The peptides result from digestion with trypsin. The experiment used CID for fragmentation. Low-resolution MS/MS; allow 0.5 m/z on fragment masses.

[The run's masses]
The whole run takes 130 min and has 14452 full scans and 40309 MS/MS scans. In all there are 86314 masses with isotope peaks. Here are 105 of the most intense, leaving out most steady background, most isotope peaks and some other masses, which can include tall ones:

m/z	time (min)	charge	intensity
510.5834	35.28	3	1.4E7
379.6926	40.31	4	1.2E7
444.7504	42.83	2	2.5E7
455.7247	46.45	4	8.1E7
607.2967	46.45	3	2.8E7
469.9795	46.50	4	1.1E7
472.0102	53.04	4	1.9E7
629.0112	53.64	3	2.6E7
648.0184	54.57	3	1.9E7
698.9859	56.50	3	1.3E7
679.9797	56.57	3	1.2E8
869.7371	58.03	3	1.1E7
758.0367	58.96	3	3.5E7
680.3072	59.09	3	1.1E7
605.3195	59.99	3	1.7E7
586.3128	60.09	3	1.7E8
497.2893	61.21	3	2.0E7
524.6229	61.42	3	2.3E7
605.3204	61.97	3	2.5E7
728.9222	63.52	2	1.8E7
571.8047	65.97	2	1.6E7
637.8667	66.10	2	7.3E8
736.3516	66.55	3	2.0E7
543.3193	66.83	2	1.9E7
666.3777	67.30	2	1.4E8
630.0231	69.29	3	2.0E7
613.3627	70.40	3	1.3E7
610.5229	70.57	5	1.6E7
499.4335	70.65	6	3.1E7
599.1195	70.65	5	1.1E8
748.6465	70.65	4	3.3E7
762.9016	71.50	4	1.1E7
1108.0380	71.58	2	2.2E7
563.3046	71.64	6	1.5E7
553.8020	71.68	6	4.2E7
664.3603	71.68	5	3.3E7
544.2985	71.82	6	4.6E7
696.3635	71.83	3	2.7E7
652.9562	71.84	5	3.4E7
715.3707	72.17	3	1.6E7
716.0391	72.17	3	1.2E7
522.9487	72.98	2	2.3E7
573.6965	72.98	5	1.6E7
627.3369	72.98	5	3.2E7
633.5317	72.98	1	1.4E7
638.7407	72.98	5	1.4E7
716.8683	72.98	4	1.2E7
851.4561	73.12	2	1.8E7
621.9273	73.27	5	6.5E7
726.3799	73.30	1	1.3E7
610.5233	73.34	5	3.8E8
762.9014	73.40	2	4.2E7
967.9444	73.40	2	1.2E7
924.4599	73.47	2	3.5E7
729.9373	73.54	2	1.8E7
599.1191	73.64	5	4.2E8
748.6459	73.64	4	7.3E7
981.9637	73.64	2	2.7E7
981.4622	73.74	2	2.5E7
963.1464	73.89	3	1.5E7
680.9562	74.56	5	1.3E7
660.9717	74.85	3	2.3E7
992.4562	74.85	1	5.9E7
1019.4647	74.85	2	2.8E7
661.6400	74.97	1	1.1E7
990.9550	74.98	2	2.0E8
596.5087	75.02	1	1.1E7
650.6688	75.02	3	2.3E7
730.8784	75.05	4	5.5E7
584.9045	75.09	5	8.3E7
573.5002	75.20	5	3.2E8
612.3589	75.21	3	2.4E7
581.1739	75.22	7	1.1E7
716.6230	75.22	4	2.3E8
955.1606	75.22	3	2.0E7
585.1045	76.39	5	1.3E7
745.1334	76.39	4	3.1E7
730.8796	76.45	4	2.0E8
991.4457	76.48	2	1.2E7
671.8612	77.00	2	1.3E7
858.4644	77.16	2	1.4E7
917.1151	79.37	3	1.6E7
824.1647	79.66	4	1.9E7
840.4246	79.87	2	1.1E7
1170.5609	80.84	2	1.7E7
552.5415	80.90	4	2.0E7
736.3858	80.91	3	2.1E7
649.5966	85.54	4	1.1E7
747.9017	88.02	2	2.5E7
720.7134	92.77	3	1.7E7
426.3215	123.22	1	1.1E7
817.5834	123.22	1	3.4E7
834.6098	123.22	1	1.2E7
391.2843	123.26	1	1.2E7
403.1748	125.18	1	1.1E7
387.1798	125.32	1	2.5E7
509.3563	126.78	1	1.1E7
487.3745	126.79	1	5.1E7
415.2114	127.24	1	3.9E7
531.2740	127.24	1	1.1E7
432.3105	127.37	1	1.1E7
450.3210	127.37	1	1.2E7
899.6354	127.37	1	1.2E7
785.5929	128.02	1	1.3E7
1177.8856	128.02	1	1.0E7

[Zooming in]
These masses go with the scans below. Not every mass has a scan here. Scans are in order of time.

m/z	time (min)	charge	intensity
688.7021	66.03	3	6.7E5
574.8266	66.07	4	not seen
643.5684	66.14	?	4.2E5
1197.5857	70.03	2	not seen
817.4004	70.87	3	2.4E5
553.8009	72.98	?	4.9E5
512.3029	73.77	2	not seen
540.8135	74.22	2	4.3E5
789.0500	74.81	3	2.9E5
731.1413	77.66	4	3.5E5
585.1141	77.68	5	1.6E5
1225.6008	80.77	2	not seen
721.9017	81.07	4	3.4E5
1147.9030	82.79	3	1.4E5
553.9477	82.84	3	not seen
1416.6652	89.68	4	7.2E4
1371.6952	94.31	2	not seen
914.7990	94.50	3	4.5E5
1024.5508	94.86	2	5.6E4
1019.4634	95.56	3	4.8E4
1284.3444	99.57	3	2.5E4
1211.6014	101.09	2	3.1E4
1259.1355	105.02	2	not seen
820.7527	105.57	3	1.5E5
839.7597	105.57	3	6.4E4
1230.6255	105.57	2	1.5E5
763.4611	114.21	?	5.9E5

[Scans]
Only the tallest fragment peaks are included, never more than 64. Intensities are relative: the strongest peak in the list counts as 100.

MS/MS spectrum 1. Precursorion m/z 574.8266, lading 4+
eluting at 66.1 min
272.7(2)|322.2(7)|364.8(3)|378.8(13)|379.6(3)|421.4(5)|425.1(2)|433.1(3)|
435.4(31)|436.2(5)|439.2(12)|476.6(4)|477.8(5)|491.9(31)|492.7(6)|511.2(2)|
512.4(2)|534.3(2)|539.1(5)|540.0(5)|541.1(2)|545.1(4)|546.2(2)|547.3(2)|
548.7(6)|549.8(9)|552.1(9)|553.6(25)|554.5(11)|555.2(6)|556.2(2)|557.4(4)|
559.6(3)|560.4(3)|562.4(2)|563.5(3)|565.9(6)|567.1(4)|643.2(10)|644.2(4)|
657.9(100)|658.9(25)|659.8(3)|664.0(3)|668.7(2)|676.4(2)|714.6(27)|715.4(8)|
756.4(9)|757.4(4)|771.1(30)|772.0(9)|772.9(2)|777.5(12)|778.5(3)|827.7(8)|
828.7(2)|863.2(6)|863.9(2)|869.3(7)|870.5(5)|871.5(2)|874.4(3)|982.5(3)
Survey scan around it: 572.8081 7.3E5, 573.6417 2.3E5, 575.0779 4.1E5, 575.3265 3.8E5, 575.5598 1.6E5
Fragment ions:
ion	m/z
y12++	657.9
y12+++	439.2
y13++ +L	714.6
y14++ +L	771.1
b3 +RHM	425.1
b5 +FA	643.2
b6 +L	756.4
b6++	378.8
b7 +L	869.3
b7++	435.4
b8 +L	982.5
b8++	491.9
y10++ or y15+++	552.1
b5 isotope	644.2
b6 isotope	757.4
b7 isotope	870.5
First choice: RHMFALLLPNISDASIELKK [99%]

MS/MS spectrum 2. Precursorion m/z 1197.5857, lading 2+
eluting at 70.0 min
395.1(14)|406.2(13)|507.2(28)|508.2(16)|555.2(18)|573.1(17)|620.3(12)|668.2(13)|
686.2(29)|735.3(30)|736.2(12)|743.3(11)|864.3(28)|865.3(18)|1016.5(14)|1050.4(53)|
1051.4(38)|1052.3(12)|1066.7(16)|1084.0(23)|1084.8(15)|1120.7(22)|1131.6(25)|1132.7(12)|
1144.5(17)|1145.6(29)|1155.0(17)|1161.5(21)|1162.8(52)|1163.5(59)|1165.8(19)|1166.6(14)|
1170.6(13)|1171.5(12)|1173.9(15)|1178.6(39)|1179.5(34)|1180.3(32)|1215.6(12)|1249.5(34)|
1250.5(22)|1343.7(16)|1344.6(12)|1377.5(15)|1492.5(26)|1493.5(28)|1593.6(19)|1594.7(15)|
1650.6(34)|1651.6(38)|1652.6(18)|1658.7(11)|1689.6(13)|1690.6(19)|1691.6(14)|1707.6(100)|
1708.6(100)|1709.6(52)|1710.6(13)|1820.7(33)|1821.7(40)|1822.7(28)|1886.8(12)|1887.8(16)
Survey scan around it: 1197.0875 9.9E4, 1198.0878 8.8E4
Fragment ions:
ion	m/z
y4	406.2
y5 +T	507.2
y6 +I	620.3
y7 +D	735.3
y8 +E	864.3
y9 +W	1050.4
y10 +Q	1178.6
y11 +A	1249.5
y12 +Q	1377.5
y13 +D	1492.5
y14 +T	1593.6
y15 +G	1650.6
y16 +G	1707.6
y17 +I	1820.7
y20++ +C(cam)SV	1084.0
b5	573.1
b6 +I	686.2
b7 +G	743.3
b10 +GTD	1016.5
b11 +Q	1144.5
b12 +A	1215.6
b13 +Q	1343.7
b15 +WE	1658.7
b17 +DI	1886.8
y10-NH3	1161.5
y16-H2O	1689.6
y16-NH3	1690.6
b5-H2O	555.2
b6-H2O	668.2
y7 isotope	736.2
y8 isotope	865.3
y9 isotope	1051.4
y10 isotope	1179.5
y11 isotope	1250.5
b13 isotope	1344.6
y13 isotope	1493.5
y14 isotope	1594.7
y15 isotope	1651.6
y16-NH3 isotope	1691.6
y16 isotope	1708.6
y17 isotope	1821.7
b17 isotope	1887.8
First choice: LLC(cam)SVIGGTDQAQWEDITGTTK via the M+1 peak [90%]

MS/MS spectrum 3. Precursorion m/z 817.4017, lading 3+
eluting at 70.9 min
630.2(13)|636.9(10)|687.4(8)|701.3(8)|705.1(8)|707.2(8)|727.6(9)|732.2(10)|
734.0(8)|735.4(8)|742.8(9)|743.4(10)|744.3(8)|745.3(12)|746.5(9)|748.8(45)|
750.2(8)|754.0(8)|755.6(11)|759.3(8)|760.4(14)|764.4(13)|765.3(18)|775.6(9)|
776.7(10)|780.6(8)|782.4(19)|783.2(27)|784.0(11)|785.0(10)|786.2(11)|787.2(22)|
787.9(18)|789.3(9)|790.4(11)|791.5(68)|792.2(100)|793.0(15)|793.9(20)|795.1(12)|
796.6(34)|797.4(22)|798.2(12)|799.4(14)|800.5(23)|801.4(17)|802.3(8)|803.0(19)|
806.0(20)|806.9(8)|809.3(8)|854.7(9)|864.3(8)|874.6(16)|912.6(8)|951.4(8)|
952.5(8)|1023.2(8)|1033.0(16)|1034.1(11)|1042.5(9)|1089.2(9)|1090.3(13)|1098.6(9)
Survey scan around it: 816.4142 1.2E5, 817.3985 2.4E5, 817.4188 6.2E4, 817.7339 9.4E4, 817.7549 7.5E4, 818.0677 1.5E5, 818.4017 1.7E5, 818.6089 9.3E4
Fragment ions:
ion	m/z
y7	735.4
y8 +E	864.3
y14++	797.4
y16++ +GG	854.7
b6	743.4
b7 +G	800.5
b12++	636.9
b14++ +QW	793.9
b18++	1023.2
y18-H2O++	951.4
First choice: (cam)-LLC(cam)SVIGGTDQAQWEDITGTTK [40%]; other [60%]

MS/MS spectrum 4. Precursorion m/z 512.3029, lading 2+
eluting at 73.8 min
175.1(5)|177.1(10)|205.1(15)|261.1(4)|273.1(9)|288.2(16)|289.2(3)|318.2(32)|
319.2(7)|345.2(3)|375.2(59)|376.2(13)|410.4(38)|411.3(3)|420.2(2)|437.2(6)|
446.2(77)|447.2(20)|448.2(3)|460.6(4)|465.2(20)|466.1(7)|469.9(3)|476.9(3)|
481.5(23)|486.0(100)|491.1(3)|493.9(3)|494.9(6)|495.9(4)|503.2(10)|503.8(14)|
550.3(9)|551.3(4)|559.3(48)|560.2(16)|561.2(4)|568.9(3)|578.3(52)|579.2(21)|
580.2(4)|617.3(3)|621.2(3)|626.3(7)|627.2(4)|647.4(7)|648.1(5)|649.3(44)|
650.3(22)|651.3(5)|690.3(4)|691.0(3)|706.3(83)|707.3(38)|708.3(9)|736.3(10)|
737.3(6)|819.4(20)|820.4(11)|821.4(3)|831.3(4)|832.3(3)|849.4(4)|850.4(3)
Fragment ions:
ion	m/z
y1 +R	175.1
y2 +L	288.2
y3 +S	375.2
y4 +A	446.2
y5 +L	559.3
y6 +F	706.3
y7 +I	819.4
y7++	410.4
b2 +GF	205.1
b3 +I	318.2
b4 +F	465.2
b5 +L	578.3
b6 +A	649.3
b7 +S	736.3
b8 +L	849.4
a2	177.1
a4	437.2
a5	550.3
prec-H2O++	503.2
y3 isotope	376.2
b4 isotope	466.1
b5 isotope	579.2
b6 isotope	650.3
y6 isotope	707.3
b7 isotope	737.3
y7 isotope	820.4
b8 isotope	850.4
First choice: GFIFLASLR [99%]

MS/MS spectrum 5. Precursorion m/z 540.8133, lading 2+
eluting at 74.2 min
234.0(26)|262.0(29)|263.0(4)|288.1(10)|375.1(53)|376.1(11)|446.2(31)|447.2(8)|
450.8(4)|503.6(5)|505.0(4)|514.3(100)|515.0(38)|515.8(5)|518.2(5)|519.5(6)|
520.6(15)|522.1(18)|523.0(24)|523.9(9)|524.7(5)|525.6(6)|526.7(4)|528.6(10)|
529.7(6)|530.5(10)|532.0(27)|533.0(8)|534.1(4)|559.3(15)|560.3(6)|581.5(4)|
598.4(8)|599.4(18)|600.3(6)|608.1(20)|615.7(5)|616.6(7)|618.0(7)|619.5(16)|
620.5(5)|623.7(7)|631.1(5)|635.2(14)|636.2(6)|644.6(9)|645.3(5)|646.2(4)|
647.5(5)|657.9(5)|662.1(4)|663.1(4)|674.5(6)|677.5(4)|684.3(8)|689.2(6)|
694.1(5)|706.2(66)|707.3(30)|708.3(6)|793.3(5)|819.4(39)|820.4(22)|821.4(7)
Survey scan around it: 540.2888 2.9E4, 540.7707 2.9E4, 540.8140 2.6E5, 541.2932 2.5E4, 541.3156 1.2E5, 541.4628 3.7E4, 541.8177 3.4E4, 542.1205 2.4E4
Against scan 4, this peptide measures about 57.02 Da heavier. The peaks in common include that scan's y2, y4, y5 and y7. Moved by the same mass: that scan's b2 to 262.0, b4 to 522.1, b5 to 635.2, b7 to 793.3.
Fragment ions:
ion	m/z
y2 +LR	288.1
y4 +AS	446.2
y5 +L	559.3
y7 +IF	819.4
b2 +(cam)-GF	262.0
b4 +IF	522.1
b5 +L	635.2
b7 +AS	793.3
a2	234.0
y3 or b3	375.1
y6 or b6	706.2
prec-H2O++	532.0
y4 isotope	447.2
y5 isotope	560.3
b5 isotope	636.2
y7 isotope	820.4
First choice: (cam)-GFIFLASLR [70%]; other [30%]

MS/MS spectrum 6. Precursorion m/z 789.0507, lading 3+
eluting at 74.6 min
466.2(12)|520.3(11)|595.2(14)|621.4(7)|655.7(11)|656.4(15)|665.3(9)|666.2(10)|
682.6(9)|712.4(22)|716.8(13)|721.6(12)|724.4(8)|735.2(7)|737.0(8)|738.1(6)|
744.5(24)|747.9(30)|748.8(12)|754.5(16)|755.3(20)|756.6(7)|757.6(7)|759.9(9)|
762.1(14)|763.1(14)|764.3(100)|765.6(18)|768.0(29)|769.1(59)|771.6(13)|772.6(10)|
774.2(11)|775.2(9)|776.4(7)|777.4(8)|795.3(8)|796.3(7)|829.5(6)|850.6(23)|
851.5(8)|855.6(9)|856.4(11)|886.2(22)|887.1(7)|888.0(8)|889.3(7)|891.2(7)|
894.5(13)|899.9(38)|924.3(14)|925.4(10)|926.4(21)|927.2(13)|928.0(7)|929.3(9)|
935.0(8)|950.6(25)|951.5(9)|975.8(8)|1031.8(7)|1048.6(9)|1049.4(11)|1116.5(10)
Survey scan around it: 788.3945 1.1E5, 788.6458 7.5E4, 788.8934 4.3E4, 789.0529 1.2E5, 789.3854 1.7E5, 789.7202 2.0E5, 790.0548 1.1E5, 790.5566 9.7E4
Fragment ions:
ion	m/z
y3 +YQR	466.2
y4 +E	595.2
y5 +A	666.2
y6 +E	795.3
y7 +E	924.3
y14++	891.2
y17++ +SDI	1048.6
b7	855.6
b8 +A	926.4
b10++ +WE	621.4
b12++ +SL	721.6
b14++ +EE	850.6
b15++ +A	886.2
b16++ +E	950.6
b17++ +Y	1031.8
y7 isotope	925.4
b8 isotope	927.2
First choice: (cam)-LVSDINRAWESLEEAEYQR [65%]; other [35%]

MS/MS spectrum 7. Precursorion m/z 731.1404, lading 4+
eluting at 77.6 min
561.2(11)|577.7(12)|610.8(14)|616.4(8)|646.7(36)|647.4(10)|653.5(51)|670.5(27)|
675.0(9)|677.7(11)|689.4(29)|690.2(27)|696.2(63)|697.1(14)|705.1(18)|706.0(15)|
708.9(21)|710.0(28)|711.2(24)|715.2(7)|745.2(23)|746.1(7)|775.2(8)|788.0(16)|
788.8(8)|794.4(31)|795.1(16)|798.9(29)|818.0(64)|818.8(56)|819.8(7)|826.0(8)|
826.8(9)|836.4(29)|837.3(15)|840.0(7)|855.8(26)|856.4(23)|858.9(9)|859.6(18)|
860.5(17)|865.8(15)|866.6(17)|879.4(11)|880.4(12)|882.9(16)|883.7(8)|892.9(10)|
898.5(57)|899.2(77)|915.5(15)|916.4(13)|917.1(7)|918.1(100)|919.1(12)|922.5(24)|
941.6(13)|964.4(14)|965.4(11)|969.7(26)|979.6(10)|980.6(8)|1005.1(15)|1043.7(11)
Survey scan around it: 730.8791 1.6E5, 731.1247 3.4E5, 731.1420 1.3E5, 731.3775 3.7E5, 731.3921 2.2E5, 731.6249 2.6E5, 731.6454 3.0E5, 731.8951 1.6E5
Fragment ions:
ion	m/z
y5	561.2
y6 +Q	689.4
y7 +F	836.4
y8 +Q	964.4
y12++	710.0
y14++ +LG	795.1
b16++	915.5
b17++ +Q	979.6
b17+++	653.5
b18++ +Q	1043.7
b18+++	696.2
y7 isotope	837.3
y8 isotope	965.4
First choice: VHTAFERELHLLGVQVQQFQDVATR [99%]

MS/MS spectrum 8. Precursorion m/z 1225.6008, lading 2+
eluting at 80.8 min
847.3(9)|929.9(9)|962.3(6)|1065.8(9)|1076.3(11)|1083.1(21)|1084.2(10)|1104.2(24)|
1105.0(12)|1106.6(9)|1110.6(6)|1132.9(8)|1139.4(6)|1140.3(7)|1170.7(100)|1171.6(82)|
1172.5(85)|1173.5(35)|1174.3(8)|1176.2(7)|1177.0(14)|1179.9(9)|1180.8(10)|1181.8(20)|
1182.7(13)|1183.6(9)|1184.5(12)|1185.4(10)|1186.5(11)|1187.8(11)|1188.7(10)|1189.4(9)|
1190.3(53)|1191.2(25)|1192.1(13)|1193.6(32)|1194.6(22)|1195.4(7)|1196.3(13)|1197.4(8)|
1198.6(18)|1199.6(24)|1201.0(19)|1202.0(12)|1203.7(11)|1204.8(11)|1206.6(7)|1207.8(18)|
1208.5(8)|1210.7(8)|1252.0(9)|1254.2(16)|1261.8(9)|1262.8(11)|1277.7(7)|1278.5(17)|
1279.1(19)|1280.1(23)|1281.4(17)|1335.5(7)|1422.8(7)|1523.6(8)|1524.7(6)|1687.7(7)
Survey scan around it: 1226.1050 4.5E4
Fragment ions:
ion	m/z
y7	847.3
y8 +D	962.3
y11 +FLI	1335.5
y12 +S	1422.8
First choice: GYVSLEDYTSFLIDKESENIK [90%]

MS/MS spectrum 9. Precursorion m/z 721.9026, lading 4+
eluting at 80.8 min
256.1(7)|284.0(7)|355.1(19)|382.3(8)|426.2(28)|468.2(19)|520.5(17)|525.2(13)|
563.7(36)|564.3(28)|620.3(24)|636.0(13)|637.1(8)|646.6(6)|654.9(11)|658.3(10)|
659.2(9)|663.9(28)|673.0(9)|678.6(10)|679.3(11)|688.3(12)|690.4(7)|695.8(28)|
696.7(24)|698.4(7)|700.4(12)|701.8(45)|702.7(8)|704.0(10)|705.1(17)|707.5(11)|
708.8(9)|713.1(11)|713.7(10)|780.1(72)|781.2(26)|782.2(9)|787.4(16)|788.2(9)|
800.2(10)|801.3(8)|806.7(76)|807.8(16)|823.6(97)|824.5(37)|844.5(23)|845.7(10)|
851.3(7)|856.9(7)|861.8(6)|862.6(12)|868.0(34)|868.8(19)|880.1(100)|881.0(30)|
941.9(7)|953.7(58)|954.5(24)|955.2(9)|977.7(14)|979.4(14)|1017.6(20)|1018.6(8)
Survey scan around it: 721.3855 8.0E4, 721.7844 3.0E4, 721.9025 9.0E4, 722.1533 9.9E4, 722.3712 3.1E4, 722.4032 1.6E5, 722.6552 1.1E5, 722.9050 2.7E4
Fragment ions:
ion	m/z
y14++	780.1
y14+++	520.5
y15++ +S	823.6
y16++ +L	880.1
y17++ +F	953.7
y18++ +Q	1017.6
y23+++	806.7
b2 +(cam)-II	284.0
b3 +A	355.1
b4 +L	468.2
b5 +G	525.2
b9	851.3
b10 +Q	979.4
b13++ +FLS	663.9
b13-H2O++	654.9
a2	256.1
b17++ or y25+++	868.0
First choice: (cam)-IIALGPTGAQFLSPVIVEIPHFASHGR [35%]; other [65%]

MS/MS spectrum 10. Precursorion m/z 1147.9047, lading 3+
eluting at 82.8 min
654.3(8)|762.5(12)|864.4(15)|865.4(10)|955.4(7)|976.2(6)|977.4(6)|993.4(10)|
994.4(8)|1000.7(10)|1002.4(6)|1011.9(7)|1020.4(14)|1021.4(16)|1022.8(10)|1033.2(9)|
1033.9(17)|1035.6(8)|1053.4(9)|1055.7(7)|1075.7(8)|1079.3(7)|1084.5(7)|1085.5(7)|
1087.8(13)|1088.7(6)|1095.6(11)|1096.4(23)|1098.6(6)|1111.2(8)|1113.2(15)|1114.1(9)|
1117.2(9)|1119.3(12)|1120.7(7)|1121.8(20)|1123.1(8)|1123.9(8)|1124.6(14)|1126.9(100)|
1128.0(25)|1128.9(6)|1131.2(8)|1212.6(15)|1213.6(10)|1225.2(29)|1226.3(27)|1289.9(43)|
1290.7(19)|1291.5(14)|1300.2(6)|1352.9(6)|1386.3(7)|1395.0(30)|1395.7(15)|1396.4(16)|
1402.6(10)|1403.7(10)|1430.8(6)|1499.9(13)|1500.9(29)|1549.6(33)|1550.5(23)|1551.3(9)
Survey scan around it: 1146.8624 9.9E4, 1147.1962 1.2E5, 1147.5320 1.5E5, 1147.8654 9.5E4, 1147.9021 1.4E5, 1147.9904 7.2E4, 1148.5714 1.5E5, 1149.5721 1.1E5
Fragment ions:
ion	m/z
y5	654.3
y7 +PL	864.4
y8 +E	993.4
y12	1402.6
b9	1053.4
b15++	762.5
b19++	1020.4
b23++	1225.2
b24++ +E	1289.9
b26++ +PL	1395.0
b28++ +PI	1499.9
b29++ +V	1549.6
b9-H2O	1035.6
y7 isotope	865.4
y8 isotope	994.4
y12 isotope	1403.7
First choice: VLALYNQHNPGASASPC(cam)C(cam)VPQALEPLPIVYY [90%]

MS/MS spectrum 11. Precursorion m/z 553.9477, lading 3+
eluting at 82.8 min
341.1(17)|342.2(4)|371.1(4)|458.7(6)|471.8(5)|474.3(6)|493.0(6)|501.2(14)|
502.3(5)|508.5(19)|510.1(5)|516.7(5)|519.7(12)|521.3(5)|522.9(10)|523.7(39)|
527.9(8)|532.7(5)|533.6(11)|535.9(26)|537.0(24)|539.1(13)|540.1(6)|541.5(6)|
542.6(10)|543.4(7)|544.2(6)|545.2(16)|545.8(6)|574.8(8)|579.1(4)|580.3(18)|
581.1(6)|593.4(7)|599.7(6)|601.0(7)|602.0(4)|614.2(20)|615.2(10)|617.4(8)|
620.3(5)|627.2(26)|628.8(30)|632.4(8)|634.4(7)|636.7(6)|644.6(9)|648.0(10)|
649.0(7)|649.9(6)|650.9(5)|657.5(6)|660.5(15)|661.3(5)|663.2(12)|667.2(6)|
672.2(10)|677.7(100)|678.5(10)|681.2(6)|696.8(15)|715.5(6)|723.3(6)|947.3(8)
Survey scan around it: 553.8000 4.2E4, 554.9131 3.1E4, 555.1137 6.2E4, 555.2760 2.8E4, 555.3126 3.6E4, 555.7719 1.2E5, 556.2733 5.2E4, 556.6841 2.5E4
Fragment ions:
ion	m/z
y3 +PPK	341.1
y4 +C(cam)	501.2
y5 +L	614.2
y10++	644.6
b5	632.4
b7 +E(cam)E	947.3
b8++ +V	523.7
b9++ +L	580.3
b10++ +C(cam)	660.5
y4 isotope	502.3
y5 isotope	615.2
First choice: IEEFLE(cam)EVLC(cam)PPK [20%]; IEEFLEE(cam)VLC(cam)PPK [20%]; other [60%]
These differ only in where the modification sits.

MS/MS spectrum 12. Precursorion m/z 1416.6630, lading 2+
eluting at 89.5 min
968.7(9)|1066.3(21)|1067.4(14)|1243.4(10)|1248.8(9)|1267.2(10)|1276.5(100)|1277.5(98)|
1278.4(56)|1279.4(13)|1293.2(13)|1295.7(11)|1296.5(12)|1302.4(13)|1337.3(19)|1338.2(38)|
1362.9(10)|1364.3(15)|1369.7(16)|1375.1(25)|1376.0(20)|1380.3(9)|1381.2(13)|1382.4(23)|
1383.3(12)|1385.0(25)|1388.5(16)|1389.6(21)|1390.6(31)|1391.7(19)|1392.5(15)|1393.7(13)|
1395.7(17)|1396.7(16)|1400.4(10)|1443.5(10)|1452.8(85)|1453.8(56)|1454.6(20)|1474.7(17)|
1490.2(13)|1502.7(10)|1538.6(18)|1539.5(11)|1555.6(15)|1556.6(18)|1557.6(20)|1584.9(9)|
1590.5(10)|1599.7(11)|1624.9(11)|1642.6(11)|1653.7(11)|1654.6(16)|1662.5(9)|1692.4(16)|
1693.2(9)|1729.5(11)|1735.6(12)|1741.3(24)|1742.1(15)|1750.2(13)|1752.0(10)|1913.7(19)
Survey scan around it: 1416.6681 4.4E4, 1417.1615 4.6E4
Fragment ions:
ion	m/z
y9	1066.3
y11 +PL	1276.5
y12 +L	1389.6
y13 +L	1502.7
y22++	1267.2
y23++ +G	1295.7
b14	1555.6
b14-NH3	1538.6
y9 isotope	1067.4
y11 isotope	1277.5
b14-NH3 isotope	1539.5
b14 isotope	1556.6
First choice: QLGESFSGIYC(cam)SLLPLGC(cam)WSADSQR via the M+1 peak [70%]; Q(deam)LGESFSGIYC(cam)SLLPLGC(cam)WSADSQR [5%]; other [25%]
The 1 Da shift has two readings: isotope or deamidation.

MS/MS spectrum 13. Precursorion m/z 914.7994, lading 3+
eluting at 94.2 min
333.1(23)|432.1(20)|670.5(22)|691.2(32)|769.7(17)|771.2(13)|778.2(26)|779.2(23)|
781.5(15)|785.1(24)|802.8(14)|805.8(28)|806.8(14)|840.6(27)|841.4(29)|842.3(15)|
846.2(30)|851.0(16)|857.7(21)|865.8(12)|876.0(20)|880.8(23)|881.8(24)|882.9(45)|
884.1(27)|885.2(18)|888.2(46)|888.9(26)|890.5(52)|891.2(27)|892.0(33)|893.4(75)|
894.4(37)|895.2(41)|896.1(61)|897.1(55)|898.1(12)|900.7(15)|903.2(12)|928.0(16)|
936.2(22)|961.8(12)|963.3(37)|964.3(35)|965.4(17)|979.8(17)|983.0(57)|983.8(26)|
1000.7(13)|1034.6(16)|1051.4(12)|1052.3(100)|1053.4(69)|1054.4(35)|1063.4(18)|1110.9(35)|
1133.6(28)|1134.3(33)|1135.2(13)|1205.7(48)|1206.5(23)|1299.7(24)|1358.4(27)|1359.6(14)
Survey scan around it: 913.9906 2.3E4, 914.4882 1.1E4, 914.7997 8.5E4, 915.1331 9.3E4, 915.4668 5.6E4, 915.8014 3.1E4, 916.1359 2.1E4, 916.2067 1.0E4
Fragment ions:
ion	m/z
y2 +WK	333.1
y3 +V	432.1
y5 +C(cam)V	691.2
y6 +S	778.2
y8 +NA	963.3
y10 +AV	1133.6
y15++	846.2
y16++ +V	895.2
y18++ +PA	979.8
b7	785.1
b10 +PAV	1052.3
b14++	769.7
b15++ +A	805.8
b17++ +AV	890.5
b19++ +NA	983.0
b23++	1205.7
b9-NH3	936.2
b10 isotope	1053.4
First choice: EGELQLDPAVPELFAAVNASC(cam)VVWK [90%]

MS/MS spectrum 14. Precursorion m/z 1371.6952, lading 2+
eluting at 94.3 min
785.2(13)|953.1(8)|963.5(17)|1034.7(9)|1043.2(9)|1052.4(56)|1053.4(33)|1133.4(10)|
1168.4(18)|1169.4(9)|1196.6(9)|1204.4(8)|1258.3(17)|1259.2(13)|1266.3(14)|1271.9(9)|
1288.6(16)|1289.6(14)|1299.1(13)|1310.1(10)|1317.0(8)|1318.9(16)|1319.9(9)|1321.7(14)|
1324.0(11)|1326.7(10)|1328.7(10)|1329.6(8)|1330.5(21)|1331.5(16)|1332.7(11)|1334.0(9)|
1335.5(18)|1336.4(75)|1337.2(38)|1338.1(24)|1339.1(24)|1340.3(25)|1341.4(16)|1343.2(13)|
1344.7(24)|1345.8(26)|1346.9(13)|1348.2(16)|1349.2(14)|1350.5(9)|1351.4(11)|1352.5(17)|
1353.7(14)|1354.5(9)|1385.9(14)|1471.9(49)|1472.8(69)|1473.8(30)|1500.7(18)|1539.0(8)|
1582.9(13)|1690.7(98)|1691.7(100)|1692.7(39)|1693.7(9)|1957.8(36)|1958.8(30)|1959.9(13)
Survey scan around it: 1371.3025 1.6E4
Same neutral mass as scan 13, at another charge and at about the same time. Shared peaks include scan 13's b7, b10, y8 and y10.
Fragment ions:
ion	m/z
y8	963.5
y10 +AV	1133.4
y11 +A	1204.4
y12 +F	1351.4
y15 +PEL	1690.7
y18 +PAV	1957.8
b7	785.2
b9 +PA	953.1
b10 +V	1052.4
b10 isotope	1053.4
y15 isotope	1691.7
y18 isotope	1958.8
First choice: EGELQLDPAVPELFAAVNASC(cam)VVWK [90%]

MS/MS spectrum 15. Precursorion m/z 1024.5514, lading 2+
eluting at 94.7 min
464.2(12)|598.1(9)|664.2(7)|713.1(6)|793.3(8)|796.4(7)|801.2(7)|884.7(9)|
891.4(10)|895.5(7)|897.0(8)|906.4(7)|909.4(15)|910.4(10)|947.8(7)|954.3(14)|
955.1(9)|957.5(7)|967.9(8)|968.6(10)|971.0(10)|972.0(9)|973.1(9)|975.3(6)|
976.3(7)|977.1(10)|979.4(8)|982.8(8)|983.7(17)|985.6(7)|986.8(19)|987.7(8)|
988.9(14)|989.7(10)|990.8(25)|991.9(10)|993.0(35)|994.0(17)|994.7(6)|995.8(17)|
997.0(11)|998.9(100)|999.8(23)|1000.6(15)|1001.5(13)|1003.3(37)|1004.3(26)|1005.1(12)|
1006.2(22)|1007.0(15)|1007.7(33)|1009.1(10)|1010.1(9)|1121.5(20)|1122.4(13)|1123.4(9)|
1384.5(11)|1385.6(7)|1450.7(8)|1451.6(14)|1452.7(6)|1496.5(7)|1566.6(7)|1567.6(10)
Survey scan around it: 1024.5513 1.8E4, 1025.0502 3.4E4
Fragment ions:
ion	m/z
y4	464.2
y6 +SL	664.2
y7 +E	793.3
y8 +L	906.4
y10 +TN	1121.5
y13 +DTL	1450.7
b5	598.1
b6 +D	713.1
b12	1384.5
y9-NH3	1003.3
b7-H2O	796.4
b8-H2O	909.4
b14-H2O	1566.6
b14-NH3	1567.6
y9-NH3 isotope	1004.3
y10 isotope	1122.4
b12 isotope	1385.6
First choice: (cam)-AIENIDTLTNLESLFLGK [25%]; AIE(cam)NIDTLTNLESLFLGK [5%]; other [70%]
These differ only in where the modification sits.

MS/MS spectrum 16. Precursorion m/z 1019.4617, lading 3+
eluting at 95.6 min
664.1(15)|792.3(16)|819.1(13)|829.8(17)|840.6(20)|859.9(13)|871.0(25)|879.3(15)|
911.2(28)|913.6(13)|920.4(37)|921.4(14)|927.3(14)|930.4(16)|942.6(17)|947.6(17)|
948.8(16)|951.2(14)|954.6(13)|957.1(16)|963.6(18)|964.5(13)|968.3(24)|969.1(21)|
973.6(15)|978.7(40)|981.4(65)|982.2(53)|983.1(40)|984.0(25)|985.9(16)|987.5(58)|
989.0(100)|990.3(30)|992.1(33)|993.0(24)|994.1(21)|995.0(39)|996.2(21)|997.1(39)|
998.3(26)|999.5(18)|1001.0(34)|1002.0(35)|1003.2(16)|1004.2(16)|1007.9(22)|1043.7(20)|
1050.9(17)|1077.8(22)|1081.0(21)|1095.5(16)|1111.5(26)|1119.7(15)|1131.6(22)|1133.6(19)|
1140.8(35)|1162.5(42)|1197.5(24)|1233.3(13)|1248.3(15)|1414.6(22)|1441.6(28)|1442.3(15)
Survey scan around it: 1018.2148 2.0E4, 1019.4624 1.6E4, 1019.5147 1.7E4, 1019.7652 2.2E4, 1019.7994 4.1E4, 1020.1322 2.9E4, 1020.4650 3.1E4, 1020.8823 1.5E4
Fragment ions:
ion	m/z
y5	664.1
y6 +Q	792.3
y7 +Q	920.4
y21++	1233.3
y24++ +SEF	1414.6
y25+++ +I	981.4
b15++	829.8
b16++ +V	879.3
b18++ +SE	987.5
b25++	1441.6
b11-H2O	1162.5
b18-H2O++ or b9	978.7
y7 isotope	921.4
First choice: DISEFGEAESDIHDLVSEYQQFQDVR [70%]; other [30%]

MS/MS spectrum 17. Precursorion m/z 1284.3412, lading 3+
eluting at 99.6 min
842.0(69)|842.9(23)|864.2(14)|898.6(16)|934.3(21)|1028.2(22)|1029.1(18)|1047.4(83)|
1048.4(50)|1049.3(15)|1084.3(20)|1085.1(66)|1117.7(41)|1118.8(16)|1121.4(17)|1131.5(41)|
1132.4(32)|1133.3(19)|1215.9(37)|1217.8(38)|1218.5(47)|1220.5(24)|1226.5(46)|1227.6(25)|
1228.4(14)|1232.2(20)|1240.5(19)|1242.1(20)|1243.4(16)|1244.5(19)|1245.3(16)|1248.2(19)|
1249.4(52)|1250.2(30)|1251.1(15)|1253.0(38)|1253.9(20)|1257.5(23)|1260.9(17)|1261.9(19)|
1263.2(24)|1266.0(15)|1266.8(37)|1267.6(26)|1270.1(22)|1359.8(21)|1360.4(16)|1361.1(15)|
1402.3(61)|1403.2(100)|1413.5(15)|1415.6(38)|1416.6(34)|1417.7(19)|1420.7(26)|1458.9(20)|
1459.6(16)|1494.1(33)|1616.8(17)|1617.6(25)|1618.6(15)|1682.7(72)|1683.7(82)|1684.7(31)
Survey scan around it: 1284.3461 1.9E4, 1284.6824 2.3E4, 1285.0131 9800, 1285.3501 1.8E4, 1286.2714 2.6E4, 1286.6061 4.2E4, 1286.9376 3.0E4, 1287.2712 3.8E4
Fragment ions:
ion	m/z
y7	864.2
y10 +PAV	1131.5
y11 +L	1244.5
y13 +GN	1415.6
y16 +PGI	1682.7
y16++	842.0
y17++ +I	898.6
y21++	1117.7
y23++ +PV	1215.9
y26++ +PFE	1402.3
y27++ +L	1458.9
b8	934.3
b9 +L	1047.4
b12 +PFE	1420.7
b14 +PV	1616.8
b18++	1028.2
b22++	1218.5
b25++ +GNL	1360.4
b28++ +PAV	1494.1
b9 isotope	1048.4
y10 isotope	1132.4
y11 isotope	1245.3
y13 isotope	1416.6
y16 isotope	1683.7
First choice: FGIRDDMVLPFEPVPVLEIPGIGNLPAVTVC(cam)DELK via the M+1 peak [50%]; FGIR(cit)DDMVLPFEPVPVLEIPGIGNLPAVTVC(cam)DELK [25%]; other [25%]

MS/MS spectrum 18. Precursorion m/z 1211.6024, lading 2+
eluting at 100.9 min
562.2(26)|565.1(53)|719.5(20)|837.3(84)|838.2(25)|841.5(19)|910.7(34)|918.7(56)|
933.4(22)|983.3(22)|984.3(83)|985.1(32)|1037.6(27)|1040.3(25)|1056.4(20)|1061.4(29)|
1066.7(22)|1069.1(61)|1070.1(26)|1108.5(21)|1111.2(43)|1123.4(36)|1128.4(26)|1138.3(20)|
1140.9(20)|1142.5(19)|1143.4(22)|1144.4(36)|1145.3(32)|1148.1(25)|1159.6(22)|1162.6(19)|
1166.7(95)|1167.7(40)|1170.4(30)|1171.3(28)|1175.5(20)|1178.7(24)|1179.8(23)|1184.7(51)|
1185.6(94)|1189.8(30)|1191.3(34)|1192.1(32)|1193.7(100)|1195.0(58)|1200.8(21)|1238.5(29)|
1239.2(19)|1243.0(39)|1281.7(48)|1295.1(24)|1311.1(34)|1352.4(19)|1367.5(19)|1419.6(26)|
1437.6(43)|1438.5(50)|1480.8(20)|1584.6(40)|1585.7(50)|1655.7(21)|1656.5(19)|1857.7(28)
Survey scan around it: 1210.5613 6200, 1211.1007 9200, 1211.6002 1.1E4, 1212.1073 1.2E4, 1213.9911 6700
Fragment ions:
ion	m/z
y9	985.1
y10 +A	1056.4
y11 +S	1143.4
y15	1584.6
b12	1166.7
b15 +LSA	1437.6
y12-H2O	1238.5
y13-H2O	1352.4
b15-H2O	1419.6
y16 or b17	1655.7
b12 isotope	1167.7
First choice: AATAPLLEAVDNLSAFASNPEFSS [40%]; other [60%]

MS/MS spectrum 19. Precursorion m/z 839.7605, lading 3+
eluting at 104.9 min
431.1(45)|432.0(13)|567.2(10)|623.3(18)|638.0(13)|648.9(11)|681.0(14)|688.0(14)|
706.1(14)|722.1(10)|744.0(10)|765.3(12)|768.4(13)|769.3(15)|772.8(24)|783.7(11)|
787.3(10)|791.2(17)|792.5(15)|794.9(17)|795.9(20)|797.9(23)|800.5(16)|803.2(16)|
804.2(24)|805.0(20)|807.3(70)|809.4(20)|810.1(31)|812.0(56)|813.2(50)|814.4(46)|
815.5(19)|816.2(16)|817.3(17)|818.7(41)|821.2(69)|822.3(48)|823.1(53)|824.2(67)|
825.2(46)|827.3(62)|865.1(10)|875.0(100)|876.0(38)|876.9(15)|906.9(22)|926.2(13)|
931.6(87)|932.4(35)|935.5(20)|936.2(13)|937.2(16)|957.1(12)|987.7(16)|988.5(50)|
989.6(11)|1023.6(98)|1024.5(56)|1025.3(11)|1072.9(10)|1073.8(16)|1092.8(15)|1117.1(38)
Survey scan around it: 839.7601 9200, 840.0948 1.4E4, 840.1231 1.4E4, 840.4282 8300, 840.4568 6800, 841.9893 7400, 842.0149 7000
Fragment ions:
ion	m/z
y11++	623.3
y12++ +E	688.0
y18++	957.1
b9	931.6
b9 isotope	932.4
First choice: (cam)-GDDFLTPAGLVEPLVVDFGNAWK [40%]; other [60%]

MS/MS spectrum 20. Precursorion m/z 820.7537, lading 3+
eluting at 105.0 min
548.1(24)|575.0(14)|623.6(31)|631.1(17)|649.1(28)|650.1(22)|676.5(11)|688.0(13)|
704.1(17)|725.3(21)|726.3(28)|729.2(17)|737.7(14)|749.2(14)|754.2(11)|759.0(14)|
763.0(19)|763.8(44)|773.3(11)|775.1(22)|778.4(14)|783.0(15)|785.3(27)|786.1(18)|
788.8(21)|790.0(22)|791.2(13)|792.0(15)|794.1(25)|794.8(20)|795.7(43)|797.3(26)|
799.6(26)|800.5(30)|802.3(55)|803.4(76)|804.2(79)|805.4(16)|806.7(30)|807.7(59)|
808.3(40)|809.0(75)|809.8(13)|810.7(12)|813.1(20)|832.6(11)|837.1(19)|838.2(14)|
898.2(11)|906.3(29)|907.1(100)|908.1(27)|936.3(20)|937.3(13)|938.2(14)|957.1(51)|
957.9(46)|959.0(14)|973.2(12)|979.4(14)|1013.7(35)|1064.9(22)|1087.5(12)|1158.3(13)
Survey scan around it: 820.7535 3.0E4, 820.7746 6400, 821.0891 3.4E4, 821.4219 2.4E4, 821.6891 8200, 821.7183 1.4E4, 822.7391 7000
Fragment ions:
ion	m/z
y8	936.3
y11++ +PLV	623.6
y12++ +E	688.0
y13++ +V	737.7
y14++ +L	794.1
y18++	957.1
y19++ +L	1013.7
b5	548.1
b15++	763.0
b21++	1064.9
y8 isotope	937.3
First choice: GDDFLTPAGLVEPLVVDFGNAWK [99%]

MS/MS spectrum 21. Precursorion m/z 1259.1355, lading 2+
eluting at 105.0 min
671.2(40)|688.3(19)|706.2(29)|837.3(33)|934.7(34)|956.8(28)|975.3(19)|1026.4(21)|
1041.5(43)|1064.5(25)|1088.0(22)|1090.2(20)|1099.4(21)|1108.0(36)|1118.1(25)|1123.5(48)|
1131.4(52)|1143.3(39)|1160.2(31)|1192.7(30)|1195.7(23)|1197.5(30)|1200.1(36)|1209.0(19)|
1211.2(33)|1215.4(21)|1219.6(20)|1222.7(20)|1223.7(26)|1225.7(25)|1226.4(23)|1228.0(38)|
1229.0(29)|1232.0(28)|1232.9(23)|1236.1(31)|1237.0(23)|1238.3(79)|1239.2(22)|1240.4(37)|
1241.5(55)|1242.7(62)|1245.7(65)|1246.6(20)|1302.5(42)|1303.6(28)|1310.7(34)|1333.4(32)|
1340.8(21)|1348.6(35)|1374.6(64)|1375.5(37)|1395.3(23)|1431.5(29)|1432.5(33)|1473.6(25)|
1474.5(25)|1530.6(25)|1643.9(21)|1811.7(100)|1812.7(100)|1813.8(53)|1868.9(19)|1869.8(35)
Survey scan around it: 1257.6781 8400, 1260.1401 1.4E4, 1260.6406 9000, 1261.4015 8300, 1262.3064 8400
Fragment ions:
ion	m/z
y7	837.3
y11	1245.7
y12 +E	1374.6
y13 +V	1473.6
y15 +GL	1643.9
y17 +PA	1811.7
y18++ +T	956.8
b6	706.2
b11	1143.3
b6-H2O	688.3
b10-H2O	1026.4
y11 isotope	1246.6
y12 isotope	1375.5
y13 isotope	1474.5
y17 isotope	1812.7
First choice: (cam)-GDDFLTPAGLVEPLVVDFGNAWK [35%]; other [65%]

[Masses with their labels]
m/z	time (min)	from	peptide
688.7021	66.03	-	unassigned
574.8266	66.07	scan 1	RHMFALLLPNISDASIELKK
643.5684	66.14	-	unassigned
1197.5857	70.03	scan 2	LLC(cam)SVIGGTDQAQWEDITGTTK via the M+1 peak
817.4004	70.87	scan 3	(cam)-LLC(cam)SVIGGTDQAQWEDITGTTK (only a guess)
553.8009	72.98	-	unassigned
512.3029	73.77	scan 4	GFIFLASLR
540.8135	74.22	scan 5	(cam)-GFIFLASLR (uncertain)
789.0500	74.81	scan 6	(cam)-LVSDINRAWESLEEAEYQR (uncertain)
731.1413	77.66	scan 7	VHTAFERELHLLGVQVQQFQDVATR
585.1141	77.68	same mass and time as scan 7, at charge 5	VHTAFERELHLLGVQVQQFQDVATR
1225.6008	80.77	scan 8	GYVSLEDYTSFLIDKESENIK
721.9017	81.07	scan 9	(cam)-IIALGPTGAQFLSPVIVEIPHFASHGR (only a guess)
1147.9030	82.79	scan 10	VLALYNQHNPGASASPC(cam)C(cam)VPQALEPLPIVYY
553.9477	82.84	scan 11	IEEFLE(cam)EVLC(cam)PPK (only a guess)
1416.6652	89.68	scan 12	QLGESFSGIYC(cam)SLLPLGC(cam)WSADSQR via the M+1 peak (uncertain)
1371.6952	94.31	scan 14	EGELQLDPAVPELFAAVNASC(cam)VVWK
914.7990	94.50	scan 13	EGELQLDPAVPELFAAVNASC(cam)VVWK
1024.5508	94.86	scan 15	(cam)-AIENIDTLTNLESLFLGK (only a guess)
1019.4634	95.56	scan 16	DISEFGEAESDIHDLVSEYQQFQDVR (uncertain)
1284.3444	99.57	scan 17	FGIRDDMVLPFEPVPVLEIPGIGNLPAVTVC(cam)DELK via the M+1 peak (uncertain)
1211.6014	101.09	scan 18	AATAPLLEAVDNLSAFASNPEFSS (only a guess)
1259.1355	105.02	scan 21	(cam)-GDDFLTPAGLVEPLVVDFGNAWK (only a guess)
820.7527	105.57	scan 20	GDDFLTPAGLVEPLVVDFGNAWK
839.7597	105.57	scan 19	(cam)-GDDFLTPAGLVEPLVVDFGNAWK (only a guess)
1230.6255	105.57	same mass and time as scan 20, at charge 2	GDDFLTPAGLVEPLVVDFGNAWK
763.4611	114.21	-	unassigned